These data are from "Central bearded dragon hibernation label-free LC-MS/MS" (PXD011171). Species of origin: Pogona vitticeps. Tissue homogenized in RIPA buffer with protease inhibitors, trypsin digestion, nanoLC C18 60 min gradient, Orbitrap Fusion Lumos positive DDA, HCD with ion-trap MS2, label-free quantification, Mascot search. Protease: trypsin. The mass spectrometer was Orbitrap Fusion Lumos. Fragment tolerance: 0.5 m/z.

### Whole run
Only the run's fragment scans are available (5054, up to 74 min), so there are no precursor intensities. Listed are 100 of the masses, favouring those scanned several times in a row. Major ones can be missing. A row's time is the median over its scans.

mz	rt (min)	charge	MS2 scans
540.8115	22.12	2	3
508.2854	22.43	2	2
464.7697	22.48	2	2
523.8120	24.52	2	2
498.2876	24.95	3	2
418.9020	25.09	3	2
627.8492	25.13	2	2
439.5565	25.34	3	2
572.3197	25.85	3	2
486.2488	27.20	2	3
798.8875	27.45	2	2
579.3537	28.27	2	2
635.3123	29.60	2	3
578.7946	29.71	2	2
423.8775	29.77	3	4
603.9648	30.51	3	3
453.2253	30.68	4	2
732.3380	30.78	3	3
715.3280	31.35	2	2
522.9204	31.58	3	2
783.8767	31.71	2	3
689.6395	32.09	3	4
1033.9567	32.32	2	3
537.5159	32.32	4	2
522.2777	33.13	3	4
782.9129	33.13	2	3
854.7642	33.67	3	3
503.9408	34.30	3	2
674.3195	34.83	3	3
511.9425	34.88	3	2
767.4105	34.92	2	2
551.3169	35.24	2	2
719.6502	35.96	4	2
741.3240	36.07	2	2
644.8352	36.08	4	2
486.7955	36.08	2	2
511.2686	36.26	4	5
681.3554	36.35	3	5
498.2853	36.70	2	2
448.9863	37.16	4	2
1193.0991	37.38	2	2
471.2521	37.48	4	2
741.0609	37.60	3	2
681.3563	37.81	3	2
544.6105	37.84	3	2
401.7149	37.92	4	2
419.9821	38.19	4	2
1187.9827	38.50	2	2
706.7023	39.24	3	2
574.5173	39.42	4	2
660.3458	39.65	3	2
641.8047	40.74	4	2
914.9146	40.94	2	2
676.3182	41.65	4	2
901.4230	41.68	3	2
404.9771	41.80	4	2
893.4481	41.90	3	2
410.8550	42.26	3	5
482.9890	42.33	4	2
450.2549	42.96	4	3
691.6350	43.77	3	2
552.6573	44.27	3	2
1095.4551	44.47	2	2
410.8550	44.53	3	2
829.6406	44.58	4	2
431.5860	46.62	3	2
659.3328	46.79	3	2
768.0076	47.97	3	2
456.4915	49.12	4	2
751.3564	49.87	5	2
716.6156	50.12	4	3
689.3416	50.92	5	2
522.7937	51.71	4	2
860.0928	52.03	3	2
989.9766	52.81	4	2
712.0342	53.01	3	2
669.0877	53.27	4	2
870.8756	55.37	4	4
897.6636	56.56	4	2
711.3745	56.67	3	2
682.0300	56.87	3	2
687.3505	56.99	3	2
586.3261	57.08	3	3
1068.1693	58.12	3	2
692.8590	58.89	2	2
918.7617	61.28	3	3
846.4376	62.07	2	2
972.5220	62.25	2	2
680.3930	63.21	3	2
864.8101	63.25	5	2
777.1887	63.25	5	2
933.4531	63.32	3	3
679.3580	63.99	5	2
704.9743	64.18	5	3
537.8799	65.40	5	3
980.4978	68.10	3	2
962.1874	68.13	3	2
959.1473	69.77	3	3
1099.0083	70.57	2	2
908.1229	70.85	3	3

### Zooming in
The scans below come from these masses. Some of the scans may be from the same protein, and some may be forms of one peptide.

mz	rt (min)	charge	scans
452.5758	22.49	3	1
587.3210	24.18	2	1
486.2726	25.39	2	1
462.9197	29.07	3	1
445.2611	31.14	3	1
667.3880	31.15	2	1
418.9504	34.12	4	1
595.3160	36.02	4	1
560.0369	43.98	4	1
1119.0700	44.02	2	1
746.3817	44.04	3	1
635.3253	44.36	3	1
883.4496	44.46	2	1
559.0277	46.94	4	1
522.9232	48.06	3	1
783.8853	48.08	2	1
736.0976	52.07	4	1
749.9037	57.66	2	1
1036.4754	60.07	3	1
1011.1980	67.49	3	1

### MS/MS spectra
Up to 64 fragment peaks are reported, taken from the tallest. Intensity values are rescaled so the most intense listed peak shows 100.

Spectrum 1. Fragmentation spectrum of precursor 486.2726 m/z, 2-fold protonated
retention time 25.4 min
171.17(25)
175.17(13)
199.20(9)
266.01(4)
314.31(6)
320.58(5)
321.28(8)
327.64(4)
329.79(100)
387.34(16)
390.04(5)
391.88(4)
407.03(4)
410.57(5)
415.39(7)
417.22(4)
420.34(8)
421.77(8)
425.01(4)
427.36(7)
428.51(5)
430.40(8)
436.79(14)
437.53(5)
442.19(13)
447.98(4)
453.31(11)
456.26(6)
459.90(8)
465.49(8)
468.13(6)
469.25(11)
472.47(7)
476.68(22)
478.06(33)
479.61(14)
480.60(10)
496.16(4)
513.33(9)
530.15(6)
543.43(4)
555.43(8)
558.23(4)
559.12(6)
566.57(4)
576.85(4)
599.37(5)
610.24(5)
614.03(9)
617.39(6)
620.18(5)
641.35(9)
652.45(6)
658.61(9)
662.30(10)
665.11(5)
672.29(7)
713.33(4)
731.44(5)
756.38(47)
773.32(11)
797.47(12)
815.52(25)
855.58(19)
Likeliest peptide: VVDQAQRR 99%
From: Actin-related protein 3 (ACTR3, A0A6J0SG13)
Assigned peaks:
329.79: y5++
756.38: y6-NH3
171.17: a2
387.34: y6++
436.79: y7++
442.19: b4
175.17: y1
797.47: b7
773.32: y6
199.20: b2
641.35: b6
513.33: b5

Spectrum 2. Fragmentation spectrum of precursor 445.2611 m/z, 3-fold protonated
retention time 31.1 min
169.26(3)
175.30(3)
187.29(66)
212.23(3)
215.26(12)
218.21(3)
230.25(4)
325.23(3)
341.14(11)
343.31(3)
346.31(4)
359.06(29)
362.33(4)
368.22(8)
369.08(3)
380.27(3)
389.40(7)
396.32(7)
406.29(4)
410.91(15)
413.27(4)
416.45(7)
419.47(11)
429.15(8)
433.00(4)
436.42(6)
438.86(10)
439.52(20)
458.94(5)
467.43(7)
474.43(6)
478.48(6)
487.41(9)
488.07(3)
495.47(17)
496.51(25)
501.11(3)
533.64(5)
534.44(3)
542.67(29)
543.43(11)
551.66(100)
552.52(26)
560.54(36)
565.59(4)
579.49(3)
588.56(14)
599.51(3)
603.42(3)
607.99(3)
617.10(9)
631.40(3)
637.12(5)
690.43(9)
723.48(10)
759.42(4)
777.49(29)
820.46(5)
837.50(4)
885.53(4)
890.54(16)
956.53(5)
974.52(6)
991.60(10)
Likeliest peptide: TLQTLSSEKKAK 99%
From: non-specific serine/threonine protein kinase (DCLK1, A0A6J0SWQ0)
Assigned peaks:
187.29: a2
560.54: y10++
777.49: y7
496.51: y9++
439.52: prec-H2O+++
890.54: y8
215.26: b2
991.60: y9
690.43: y6
487.41: y9-H2O++
617.10: y11++
389.40: y7++
974.52: y9-NH3
474.43: y4
346.31: y3
759.42: y7-H2O
603.42: y5
325.23: b3-H2O
218.21: y2
343.31: b3

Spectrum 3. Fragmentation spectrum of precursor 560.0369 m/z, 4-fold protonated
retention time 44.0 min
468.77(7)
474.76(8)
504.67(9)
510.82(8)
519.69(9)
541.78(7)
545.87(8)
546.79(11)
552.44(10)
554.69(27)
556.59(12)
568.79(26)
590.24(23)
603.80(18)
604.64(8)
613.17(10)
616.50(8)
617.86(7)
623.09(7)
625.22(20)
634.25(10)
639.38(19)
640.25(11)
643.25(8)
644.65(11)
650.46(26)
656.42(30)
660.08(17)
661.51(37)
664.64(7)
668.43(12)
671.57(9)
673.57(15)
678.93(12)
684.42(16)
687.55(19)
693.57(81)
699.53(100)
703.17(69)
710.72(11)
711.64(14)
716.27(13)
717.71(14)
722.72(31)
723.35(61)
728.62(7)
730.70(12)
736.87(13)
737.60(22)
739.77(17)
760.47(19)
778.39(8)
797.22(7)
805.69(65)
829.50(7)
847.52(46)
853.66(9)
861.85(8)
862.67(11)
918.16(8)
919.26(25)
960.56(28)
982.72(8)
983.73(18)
Likeliest peptide: AAEENIHQREVISVDRSGGGL 99%
From: Glycerol-3-phosphate dehydrogenase (GPD2, A0A6J0UFA7)
Assigned peaks:
703.17: b20+++
805.69: y15++
847.52: y9
661.51: y7
722.72: y20+++
656.42: y18+++
960.56: y10
919.26: y17++
639.38: b11++
760.47: y8
983.73: y18++
739.77: b13++
736.87: y14++
829.50: y9-H2O

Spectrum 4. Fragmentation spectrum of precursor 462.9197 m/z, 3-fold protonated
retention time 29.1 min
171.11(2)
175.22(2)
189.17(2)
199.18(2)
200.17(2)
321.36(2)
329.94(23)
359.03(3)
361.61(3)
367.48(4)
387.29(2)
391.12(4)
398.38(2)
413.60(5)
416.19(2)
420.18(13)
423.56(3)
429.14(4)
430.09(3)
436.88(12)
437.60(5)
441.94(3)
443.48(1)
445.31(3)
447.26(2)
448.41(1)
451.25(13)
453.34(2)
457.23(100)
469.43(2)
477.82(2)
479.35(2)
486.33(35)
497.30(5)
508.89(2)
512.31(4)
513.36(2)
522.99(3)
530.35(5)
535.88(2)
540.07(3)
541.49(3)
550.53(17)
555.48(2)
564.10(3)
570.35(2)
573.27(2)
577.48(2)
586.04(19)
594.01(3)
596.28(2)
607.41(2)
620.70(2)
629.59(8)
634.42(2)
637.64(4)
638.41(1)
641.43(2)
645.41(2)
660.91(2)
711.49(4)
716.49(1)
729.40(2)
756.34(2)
Relative to scan 1, the neutral mass is about 415.21 Da heavier. Recurring here: that scan's y1, y5++, y6++ and y7++.
Likeliest peptide: ESAKVVDQAQRR 99%
From: Actin-related protein 3 (ACTR3, A0A6J0SG13)
Assigned peaks:
457.23: prec-H2O+++
486.33: y8++
329.94: y5++
586.04: y10++
550.53: y9++
420.18: y11+++ or b8-H2O++
436.88: y7++
629.59: y11++
530.35: y4
497.30: b5-H2O
512.31: y4-H2O
175.22: y1
387.29: y6++

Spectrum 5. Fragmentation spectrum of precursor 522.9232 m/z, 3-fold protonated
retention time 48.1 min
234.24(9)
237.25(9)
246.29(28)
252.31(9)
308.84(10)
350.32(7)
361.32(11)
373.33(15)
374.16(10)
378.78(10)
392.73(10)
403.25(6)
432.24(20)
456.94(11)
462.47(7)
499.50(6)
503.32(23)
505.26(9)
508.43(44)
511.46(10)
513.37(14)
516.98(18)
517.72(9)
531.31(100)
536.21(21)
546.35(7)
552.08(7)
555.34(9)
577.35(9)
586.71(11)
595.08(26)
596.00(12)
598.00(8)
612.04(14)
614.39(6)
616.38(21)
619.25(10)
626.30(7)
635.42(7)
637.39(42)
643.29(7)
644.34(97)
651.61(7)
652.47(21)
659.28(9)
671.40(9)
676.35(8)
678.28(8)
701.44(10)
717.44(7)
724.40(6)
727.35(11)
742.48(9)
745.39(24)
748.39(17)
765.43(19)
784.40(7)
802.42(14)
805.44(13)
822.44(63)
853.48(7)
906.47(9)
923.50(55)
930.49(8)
Likeliest peptide: C(cam)RDVLTGQEFDVK 99%
From: Glycerol-3-phosphate dehydrogenase (GPD2, A0A6J0UFA7)
Assigned peaks:
531.31: b4
644.34: b5
822.44: y7
923.50: y8
508.43: y4
637.39: y5
246.29: y2
745.39: b6
503.32: a4
616.38: a5
652.47: b11-H2O++
432.24: b3
765.43: y6
516.98: prec-H2O+++
748.39: y6-NH3
373.33: b6++
802.42: b7
805.44: y7-NH3
456.94: b8-H2O++
361.32: y3
392.73: b7-H2O++
906.47: y8-NH3
930.49: b8
784.40: b7-H2O
462.47: y8++

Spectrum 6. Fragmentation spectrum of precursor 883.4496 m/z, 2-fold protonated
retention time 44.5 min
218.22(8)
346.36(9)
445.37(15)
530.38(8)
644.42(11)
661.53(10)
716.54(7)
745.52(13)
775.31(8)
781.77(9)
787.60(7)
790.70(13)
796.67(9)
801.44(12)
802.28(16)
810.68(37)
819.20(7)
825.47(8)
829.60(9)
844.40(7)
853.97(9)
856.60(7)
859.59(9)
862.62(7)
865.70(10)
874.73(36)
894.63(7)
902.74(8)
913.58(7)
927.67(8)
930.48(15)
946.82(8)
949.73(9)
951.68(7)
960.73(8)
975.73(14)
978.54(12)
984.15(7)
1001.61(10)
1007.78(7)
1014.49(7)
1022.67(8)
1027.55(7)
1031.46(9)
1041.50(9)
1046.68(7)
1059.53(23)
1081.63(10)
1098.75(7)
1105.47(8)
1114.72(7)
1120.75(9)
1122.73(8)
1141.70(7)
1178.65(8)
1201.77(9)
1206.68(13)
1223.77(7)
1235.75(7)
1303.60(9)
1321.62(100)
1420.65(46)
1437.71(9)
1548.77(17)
Compared with scan 5, this peptide measures about 199.14 Da heavier. Recurring here: that scan's b5, b6, b7 and b8. Shifted by that mass: scan 5's y2 to 445.37 (y4 here), y8 to 1122.73 (y10 here).
Likeliest peptide: C(cam)RDVLTGQEFDVKAK 99%
From: Glycerol-3-phosphate dehydrogenase (GPD2, A0A6J0UFA7)
Assigned peaks:
1321.62: b11
1420.65: b12
810.68: b14++
874.73: prec-H2O++
1059.53: b9
1548.77: b13
802.28: b7
930.48: b8
445.37: y4
1206.68: b10
745.52: b6
644.42: b5
661.53: b11++
346.36: y3
1303.60: b11-H2O
1041.50: b9-H2O
218.22: y2
530.38: b9++
1178.65: a10
1122.73: y10
913.58: b8-NH3
716.54: y13-H2O++
1235.75: y11

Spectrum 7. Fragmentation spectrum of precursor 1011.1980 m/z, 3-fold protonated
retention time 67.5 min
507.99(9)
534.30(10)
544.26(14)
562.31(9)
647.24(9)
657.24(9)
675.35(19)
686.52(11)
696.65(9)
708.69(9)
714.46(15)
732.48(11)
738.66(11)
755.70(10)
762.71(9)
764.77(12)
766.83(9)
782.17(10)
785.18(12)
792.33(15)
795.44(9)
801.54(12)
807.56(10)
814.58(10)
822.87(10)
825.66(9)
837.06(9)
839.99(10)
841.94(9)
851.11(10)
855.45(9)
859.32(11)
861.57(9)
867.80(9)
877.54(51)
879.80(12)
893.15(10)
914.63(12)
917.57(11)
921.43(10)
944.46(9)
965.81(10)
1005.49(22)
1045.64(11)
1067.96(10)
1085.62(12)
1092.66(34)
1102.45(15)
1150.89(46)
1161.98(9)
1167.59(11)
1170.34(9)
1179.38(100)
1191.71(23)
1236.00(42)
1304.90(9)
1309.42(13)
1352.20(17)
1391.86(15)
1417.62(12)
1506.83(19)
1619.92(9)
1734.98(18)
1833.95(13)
Likeliest peptide: TPESFLGPNAALVDLDSLVSKPTGLSSSTK 99%
From: Epsin-1 isoform X1 (EPN1, A0A6J0U5G0)
Assigned peaks:
1179.38: y24++
877.54: y9
1150.89: y23++
1236.00: y25++
1092.66: y11
1191.71: y12
675.35: b6
1506.83: y15
1734.98: y17
1102.45: y22++
714.46: b7-H2O
1391.86: y14
544.26: b5-H2O
1833.95: y18
1309.42: y26++
801.54: y16-H2O++ or a8
1417.62: y28++
1085.62: b11
917.57: y18++
732.48: b7
1170.34: y24-H2O++
562.31: b5
855.45: b17-H2O++
1619.92: y16
696.65: y14++
1304.90: y13

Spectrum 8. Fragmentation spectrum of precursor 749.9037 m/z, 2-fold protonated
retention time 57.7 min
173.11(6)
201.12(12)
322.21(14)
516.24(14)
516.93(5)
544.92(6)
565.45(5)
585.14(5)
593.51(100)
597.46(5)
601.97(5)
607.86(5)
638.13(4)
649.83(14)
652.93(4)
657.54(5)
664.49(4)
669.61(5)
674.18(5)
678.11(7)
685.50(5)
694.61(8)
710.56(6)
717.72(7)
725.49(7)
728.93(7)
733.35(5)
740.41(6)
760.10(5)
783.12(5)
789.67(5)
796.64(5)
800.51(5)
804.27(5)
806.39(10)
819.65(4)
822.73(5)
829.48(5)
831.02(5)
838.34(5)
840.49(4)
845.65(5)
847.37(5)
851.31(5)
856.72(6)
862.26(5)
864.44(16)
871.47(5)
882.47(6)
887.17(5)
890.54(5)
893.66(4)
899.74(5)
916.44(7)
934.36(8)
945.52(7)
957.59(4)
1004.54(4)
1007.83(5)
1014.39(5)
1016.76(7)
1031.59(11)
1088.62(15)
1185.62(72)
Likeliest peptide: SLLPGPQQLQDFR 99%
From: E1 ubiquitin-activating enzyme (UBA1, A0A6J0U4P9)
Assigned peaks:
593.51: y10++
1185.62: y10
1088.62: y9
516.24: y8++
322.21: y2
649.83: y11++
201.12: b2
1031.59: y8
806.39: y6
173.11: a2

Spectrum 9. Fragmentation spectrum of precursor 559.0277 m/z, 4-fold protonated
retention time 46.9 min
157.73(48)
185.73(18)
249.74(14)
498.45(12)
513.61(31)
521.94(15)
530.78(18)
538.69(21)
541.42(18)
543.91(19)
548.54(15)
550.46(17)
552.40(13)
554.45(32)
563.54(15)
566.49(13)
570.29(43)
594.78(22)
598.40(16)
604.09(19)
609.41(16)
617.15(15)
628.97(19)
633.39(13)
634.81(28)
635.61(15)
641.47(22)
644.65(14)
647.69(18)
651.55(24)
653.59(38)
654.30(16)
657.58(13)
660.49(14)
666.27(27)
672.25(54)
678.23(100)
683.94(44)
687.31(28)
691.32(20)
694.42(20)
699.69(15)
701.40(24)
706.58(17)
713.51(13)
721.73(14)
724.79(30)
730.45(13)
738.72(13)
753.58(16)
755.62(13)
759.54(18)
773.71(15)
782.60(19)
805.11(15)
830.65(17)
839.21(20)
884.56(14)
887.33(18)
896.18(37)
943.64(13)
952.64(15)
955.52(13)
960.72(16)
Likeliest peptide: AIEENNNFSKMAEEKLTHK 99%
From: Stathmin (STMN1, A0A6J0UDX4)
Assigned peaks:
157.73: b3++
683.94: y17+++
896.18: y15++
554.45: prec-H2O++++
724.79: y12++
651.55: y11++
839.21: y14++
543.91: y9++
654.30: b6-NH3
960.72: y16++
609.41: y5-NH3
884.56: y7
955.52: y8
755.62: y6
498.45: y4

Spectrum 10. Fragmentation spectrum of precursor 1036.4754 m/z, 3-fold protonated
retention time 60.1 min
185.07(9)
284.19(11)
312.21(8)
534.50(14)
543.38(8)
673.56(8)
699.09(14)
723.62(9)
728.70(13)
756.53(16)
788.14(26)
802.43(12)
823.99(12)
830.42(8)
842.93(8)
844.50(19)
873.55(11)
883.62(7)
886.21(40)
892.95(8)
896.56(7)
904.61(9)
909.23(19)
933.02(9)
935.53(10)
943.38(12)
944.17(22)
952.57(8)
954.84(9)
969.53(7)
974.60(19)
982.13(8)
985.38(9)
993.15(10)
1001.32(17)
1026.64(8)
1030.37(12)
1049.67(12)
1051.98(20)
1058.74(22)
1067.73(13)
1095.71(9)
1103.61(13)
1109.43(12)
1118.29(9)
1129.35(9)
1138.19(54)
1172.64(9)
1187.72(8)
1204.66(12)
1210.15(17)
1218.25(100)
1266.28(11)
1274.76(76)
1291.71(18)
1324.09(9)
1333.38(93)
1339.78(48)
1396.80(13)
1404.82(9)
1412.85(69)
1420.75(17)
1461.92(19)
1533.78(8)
Likeliest peptide: ALVFELC(cam)C(cam)NDDSGDDTEVPYVRYTIR 90%
From: E1 ubiquitin-activating enzyme (UBA1, A0A6J0U4P9)
Assigned peaks:
1218.25: y20++
1274.76: y21++
1412.85: y23++
1138.19: y19++
886.21: y15++
1001.32: y17++
756.53: y12++
699.09: y11++
1067.73: y8
1396.80: y11
1204.66: b10-H2O
943.38: y16++
284.19: b3
185.07: b2
673.56: b6
952.57: y7-H2O

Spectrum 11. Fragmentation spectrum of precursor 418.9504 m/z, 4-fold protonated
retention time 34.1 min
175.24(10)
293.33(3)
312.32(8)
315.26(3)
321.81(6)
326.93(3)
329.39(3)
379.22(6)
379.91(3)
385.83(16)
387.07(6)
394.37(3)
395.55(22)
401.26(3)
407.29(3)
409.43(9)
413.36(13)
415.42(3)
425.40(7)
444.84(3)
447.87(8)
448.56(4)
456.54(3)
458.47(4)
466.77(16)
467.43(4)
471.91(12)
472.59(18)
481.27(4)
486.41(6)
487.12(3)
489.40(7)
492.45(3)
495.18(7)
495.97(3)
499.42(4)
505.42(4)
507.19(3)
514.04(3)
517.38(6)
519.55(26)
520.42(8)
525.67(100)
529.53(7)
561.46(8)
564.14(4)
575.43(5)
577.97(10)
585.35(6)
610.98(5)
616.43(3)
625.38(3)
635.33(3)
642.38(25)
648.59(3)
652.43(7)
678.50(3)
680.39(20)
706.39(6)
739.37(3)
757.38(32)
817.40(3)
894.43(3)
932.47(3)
Likeliest peptide: VC(cam)TRVYHDGC(cam)LHR 99%
From: PHD finger protein 24 isoform X2 (PHF24, A0ABM5FUR7)
Assigned peaks:
525.67: y12+++
757.38: y6
642.38: y5
175.24: y1
312.32: y2
447.87: y7++
529.53: y8++
425.40: y3
517.38: b4
585.35: y4
894.43: y7
616.43: b5

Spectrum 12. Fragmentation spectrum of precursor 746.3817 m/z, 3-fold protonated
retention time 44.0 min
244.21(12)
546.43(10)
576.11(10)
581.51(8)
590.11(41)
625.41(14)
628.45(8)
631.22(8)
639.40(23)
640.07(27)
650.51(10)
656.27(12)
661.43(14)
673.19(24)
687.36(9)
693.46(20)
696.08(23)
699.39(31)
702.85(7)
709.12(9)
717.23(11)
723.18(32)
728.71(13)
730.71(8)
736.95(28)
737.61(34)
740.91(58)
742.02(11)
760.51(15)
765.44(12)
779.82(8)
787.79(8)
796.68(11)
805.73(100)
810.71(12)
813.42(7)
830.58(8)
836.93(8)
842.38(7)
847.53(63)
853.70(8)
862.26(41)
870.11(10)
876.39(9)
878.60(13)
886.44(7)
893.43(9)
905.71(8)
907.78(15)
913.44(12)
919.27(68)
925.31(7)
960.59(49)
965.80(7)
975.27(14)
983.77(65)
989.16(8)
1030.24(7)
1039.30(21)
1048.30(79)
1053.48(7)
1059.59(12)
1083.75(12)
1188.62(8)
Same neutral mass as scan 3, in a different charge state and at about the same time. Shared peaks include that scan's y9, y10, y14++, y15++, y17++, y18++, y18+++ and y20+++.
Likeliest peptide: AAEENIHQREVISVDRSGGGL 99%
From: Glycerol-3-phosphate dehydrogenase (GPD2, A0A6J0UFA7)
Assigned peaks:
805.73: y15++
1048.30: y19++
919.27: y17++
983.77: y18++
847.53: y9
960.59: y10
862.26: y16++
590.11: b10++
723.18: y20+++
699.39: y19+++
736.95: y14++
673.19: y13++
639.40: b11++
696.08: b12++
1039.30: y19-H2O++
760.51: y8
661.43: y7
1059.59: y11
765.44: b7
1083.75: y20++
656.27: y18+++
244.21: a3
796.68: y15-H2O++
546.43: y6
893.43: b8
876.39: b8-NH3
628.45: b6
830.58: y9-NH3
1188.62: y12
1053.48: b20++
702.85: b20+++

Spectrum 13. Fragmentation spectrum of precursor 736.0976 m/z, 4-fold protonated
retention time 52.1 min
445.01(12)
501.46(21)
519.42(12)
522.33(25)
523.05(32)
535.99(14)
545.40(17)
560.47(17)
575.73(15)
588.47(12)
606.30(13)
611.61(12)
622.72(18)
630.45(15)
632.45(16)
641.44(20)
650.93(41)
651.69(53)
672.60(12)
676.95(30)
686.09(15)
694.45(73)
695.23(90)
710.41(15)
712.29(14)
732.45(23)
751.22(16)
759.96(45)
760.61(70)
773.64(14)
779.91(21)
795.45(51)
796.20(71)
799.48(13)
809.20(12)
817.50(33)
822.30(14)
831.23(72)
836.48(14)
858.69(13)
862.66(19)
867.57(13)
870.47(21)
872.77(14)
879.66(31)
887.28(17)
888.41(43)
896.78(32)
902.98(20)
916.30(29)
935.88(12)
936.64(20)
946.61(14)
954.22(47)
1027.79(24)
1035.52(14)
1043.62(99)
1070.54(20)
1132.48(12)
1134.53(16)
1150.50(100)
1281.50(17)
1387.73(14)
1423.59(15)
Likeliest peptide: TSGGTDSPNAFDMAAMSGSLPETSKPTRK 99%
From: Epsin-1 isoform X1 (EPN1, A0A6J0U5G0)
Assigned peaks:
1150.50: b12
1043.62: y9
694.45: y13++
831.23: y16++
795.45: y15++
954.22: y18++
759.96: y14++
888.41: b10
650.93: y12++
817.50: y7
896.78: y17++
676.95: b14++
522.33: y9++
1027.79: y19++
870.47: b10-H2O
1281.50: b13
1423.59: b15
712.29: b15++
1387.73: y13
1035.52: b11
946.61: y8
799.48: y7-H2O
606.30: b7
1132.48: b12-H2O

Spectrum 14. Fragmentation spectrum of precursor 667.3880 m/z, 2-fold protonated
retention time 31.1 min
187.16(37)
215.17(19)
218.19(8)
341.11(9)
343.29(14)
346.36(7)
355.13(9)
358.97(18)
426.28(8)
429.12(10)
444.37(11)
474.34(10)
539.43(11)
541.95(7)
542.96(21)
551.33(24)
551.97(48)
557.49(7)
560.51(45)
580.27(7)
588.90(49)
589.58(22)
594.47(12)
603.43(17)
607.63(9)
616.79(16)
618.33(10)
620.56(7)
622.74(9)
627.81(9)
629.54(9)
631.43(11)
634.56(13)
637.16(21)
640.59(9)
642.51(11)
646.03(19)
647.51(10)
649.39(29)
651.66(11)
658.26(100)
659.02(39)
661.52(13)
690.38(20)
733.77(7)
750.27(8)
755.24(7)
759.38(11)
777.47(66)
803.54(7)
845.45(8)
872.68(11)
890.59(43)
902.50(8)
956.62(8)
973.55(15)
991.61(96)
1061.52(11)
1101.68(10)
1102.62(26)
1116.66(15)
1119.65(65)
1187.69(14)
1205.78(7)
The same neutral mass as scan 2, at another charge and at about the same time. The peaks in common include scan 2's y3, y4, y5, y6, y7, y8, y9 and y10++.
Likeliest peptide: TLQTLSSEKKAK 99%
From: non-specific serine/threonine protein kinase (DCLK1, A0A6J0SWQ0)
Assigned peaks:
658.26: prec-H2O++
991.61: y9
777.47: y7
1119.65: y10
560.51: y10++
890.59: y8
187.16: a2
1102.62: y10-NH3
690.38: y6
215.17: b2
603.43: y5
1116.66: b10
343.29: b3
1187.69: b11
594.47: b11++
444.37: b4
539.43: b5-H2O
474.34: y4
1101.68: y10-H2O
426.28: b4-H2O
218.19: y2
346.36: y3
557.49: b5

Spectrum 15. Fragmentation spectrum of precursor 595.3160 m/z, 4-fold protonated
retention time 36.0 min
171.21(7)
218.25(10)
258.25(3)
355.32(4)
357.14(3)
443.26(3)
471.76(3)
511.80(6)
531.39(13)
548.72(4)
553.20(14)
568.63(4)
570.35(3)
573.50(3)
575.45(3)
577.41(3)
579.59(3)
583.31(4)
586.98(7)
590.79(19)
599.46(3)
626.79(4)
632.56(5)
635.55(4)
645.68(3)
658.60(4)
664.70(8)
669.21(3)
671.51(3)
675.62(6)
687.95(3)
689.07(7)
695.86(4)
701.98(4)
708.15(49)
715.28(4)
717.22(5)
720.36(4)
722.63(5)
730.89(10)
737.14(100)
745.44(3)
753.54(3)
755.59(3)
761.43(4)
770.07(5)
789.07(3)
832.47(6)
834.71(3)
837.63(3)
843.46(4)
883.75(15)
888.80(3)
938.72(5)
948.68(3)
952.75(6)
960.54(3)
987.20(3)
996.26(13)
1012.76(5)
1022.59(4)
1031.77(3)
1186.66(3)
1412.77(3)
Likeliest peptide: AVSPEEPKKPEPEKAETVVDAK 99%
From: Brain acid soluble protein 1 isoform X1 (BASP1, A0ABM5GAE2)
Assigned peaks:
737.14: y20+++
708.15: y19+++
590.79: prec-H2O++++
883.75: y16++
531.39: y5
218.25: y2
730.89: y20-H2O+++
171.21: b2
832.47: y8
1012.76: y18++
761.43: y7
355.32: b4
658.60: y12++
1186.66: y11
258.25: b3
1412.77: y13
960.54: y9

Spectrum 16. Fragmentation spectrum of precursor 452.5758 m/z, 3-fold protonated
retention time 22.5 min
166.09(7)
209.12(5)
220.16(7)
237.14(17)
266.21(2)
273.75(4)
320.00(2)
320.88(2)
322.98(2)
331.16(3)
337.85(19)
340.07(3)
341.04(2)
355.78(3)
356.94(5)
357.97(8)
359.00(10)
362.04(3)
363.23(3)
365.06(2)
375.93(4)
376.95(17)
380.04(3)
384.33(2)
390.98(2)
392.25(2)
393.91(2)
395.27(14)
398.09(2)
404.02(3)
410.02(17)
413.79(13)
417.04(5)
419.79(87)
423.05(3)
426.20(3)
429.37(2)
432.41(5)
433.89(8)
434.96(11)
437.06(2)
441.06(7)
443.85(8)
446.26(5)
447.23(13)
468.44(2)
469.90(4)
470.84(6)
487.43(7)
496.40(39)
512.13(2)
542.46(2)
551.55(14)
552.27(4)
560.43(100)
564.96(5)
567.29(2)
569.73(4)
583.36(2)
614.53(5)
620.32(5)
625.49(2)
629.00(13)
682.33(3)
Likeliest peptide: none found

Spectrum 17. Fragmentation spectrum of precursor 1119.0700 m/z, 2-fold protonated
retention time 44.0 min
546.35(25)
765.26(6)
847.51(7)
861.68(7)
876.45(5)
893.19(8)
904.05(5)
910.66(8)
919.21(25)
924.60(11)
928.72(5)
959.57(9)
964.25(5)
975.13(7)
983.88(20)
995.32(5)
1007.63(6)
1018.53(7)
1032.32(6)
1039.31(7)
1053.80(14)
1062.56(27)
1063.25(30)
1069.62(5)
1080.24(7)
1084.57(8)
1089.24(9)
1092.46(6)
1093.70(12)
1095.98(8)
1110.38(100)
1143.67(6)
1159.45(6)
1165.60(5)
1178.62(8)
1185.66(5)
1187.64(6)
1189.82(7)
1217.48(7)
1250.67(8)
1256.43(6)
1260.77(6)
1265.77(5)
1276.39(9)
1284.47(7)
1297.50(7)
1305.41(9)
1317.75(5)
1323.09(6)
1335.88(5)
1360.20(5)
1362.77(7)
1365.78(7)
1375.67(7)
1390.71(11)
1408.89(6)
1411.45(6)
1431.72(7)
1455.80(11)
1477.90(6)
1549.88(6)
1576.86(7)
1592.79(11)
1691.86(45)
Same neutral mass as scan 12, at another charge and at about the same time. Recurring here: that scan's b7, b20++, y6, y9, y17++ and y18++.
Likeliest peptide: AAEENIHQREVISVDRSGGGL 99%
From: Glycerol-3-phosphate dehydrogenase (GPD2, A0A6J0UFA7)
Assigned peaks:
1110.38: prec-H2O++
1691.86: b15
546.35: y6
919.21: y17++
983.88: y18++
1053.80: b20++
1455.80: y14-NH3
1592.79: y15-NH3
1390.71: b12
924.60: b16++
1178.62: b10
847.51: y9
1576.86: b14
1362.77: a12
1477.90: b13
765.26: b7
1260.77: b11-NH3
876.45: b8-NH3

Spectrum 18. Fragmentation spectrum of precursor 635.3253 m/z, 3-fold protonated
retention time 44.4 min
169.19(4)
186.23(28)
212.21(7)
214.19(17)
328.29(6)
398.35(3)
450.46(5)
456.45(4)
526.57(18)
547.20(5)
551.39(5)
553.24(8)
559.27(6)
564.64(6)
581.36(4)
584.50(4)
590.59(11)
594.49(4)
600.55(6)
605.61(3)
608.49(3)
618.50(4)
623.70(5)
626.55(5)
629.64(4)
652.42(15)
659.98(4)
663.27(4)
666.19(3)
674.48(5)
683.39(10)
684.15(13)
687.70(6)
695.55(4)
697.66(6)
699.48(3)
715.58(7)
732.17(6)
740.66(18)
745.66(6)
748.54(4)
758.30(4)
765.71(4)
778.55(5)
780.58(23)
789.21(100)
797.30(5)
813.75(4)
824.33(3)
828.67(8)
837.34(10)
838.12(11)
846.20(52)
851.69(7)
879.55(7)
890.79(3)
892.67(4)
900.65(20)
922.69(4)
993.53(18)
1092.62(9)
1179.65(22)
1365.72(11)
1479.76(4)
Likeliest peptide: NVNPNWSVNVKTTSTSR 99%
From: non-specific serine/threonine protein kinase (DCLK1, A0A6J0SWQ0)
Assigned peaks:
789.21: y14++
846.20: y15++
186.23: a2
780.58: y7 or y14-NH3++
1179.65: y11
740.66: y13++
526.57: y14+++
993.53: y9
214.19: b2
652.42: y6
1365.72: y12
590.59: y11++
683.39: y12++
837.34: y15-H2O++ or y15-NH3++
1092.62: y10
879.55: y8
328.29: b3
674.48: y12-H2O++
551.39: y5
456.45: b8++
1479.76: y13
581.36: y11-H2O++

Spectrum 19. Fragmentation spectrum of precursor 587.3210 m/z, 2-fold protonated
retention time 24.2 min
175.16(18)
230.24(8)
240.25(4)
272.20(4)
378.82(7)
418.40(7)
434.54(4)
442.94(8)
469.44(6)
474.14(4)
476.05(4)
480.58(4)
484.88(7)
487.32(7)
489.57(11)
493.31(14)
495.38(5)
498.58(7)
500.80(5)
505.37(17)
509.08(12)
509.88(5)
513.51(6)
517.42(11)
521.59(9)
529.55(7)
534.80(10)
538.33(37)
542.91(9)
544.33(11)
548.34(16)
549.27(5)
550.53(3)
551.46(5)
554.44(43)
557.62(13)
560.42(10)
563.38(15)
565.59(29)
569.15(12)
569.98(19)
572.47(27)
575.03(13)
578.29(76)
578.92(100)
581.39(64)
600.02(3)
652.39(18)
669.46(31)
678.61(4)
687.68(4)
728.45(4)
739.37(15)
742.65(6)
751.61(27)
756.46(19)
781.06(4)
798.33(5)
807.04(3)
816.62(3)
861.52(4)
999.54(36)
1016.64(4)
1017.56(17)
Likeliest peptide: STTKSPGPSRR 99%
From: non-specific serine/threonine protein kinase (DCLK1, A0A6J0SWQ0)
Assigned peaks:
578.29: prec-H2O++
999.54: b10
669.46: y6
572.47: y5
756.46: y7 or b8
652.39: y6-NH3
175.16: y1
505.37: b5
739.37: b8-NH3 or y7-NH3
493.31: y9++
442.94: y8++
487.32: b5-H2O
728.45: a8
272.20: b3-H2O

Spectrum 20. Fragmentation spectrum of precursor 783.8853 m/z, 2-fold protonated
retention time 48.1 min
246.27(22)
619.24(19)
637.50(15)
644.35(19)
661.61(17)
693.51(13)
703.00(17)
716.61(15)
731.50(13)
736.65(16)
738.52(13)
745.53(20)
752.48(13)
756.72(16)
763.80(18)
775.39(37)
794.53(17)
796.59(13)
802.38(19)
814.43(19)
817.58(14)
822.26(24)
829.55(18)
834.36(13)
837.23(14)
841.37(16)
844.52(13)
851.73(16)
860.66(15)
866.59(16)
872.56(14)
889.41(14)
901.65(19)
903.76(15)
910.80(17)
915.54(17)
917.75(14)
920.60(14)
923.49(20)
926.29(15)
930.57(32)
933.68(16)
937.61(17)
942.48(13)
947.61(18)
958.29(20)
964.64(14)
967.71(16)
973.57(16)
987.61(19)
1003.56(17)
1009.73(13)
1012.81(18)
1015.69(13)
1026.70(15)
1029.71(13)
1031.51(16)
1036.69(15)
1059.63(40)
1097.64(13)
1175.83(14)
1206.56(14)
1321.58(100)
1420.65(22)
Same neutral mass as scan 5, in a different charge state and at about the same time. Shared peaks include that scan's b5, b6, b7, b8, y2, y5, y7 and y8.
Likeliest peptide: C(cam)RDVLTGQEFDVK 99%
From: Glycerol-3-phosphate dehydrogenase (GPD2, A0A6J0UFA7)
Assigned peaks:
1321.58: b11
1059.63: b9
930.57: b8
822.26: y7
1420.65: b12
246.27: y2
923.49: y8
745.53: b6
644.35: b5
802.38: b7
1036.69: y9
637.50: y5
1206.56: b10

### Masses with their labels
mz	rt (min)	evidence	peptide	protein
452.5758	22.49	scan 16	unknown	-
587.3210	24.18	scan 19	STTKSPGPSRR	DCLK1
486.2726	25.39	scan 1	VVDQAQRR	ACTR3
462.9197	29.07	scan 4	ESAKVVDQAQRR	ACTR3
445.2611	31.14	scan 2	TLQTLSSEKKAK	DCLK1
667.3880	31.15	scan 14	TLQTLSSEKKAK	DCLK1
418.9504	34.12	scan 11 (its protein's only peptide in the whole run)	VC(cam)TRVYHDGC(cam)LHR	PHF24 (rests on one peptide)
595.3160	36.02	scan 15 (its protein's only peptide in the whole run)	AVSPEEPKKPEPEKAETVVDAK	BASP1 (rests on one peptide)
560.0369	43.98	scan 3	AAEENIHQREVISVDRSGGGL	GPD2
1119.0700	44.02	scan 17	AAEENIHQREVISVDRSGGGL	GPD2
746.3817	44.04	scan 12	AAEENIHQREVISVDRSGGGL	GPD2
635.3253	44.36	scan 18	NVNPNWSVNVKTTSTSR	DCLK1
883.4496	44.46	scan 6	C(cam)RDVLTGQEFDVKAK	GPD2
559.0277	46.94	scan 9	AIEENNNFSKMAEEKLTHK	STMN1
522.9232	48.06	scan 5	C(cam)RDVLTGQEFDVK	GPD2
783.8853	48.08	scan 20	C(cam)RDVLTGQEFDVK	GPD2
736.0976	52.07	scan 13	TSGGTDSPNAFDMAAMSGSLPETSKPTRK	EPN1
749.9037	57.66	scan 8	SLLPGPQQLQDFR	UBA1
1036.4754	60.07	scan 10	ALVFELC(cam)C(cam)NDDSGDDTEVPYVRYTIR	UBA1
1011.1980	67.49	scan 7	TPESFLGPNAALVDLDSLVSKPTGLSSSTK	EPN1

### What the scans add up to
- Scans 1 and 4: 2 peptides of Actin-related protein 3 (ACTR3, A0A6J0SG13). These scans cover residues 39-50 of its 418 residues.
- Scans 2, 14, 18 and 19: 3 peptides of non-specific serine/threonine protein kinase (DCLK1, A0A6J0SWQ0). These scans cover residues 46-57, 145-161 and 294-304 of its 740 residues.
- Scans 3, 5, 6, 12, 17 and 20: 3 peptides of Glycerol-3-phosphate dehydrogenase (GPD2, A0A6J0UFA7). These scans cover residues 270-284 and 707-727 of its 727 residues.
- Scans 7 and 13: 2 peptides of Epsin-1 isoform X1 (EPN1, A0A6J0U5G0). These scans cover residues 451-509 of its 632 residues.
- Scans 8 and 10: 2 peptides of E1 ubiquitin-activating enzyme (UBA1, A0A6J0U4P9). These scans cover residues 832-844 and 1034-1059 of its 1059 residues.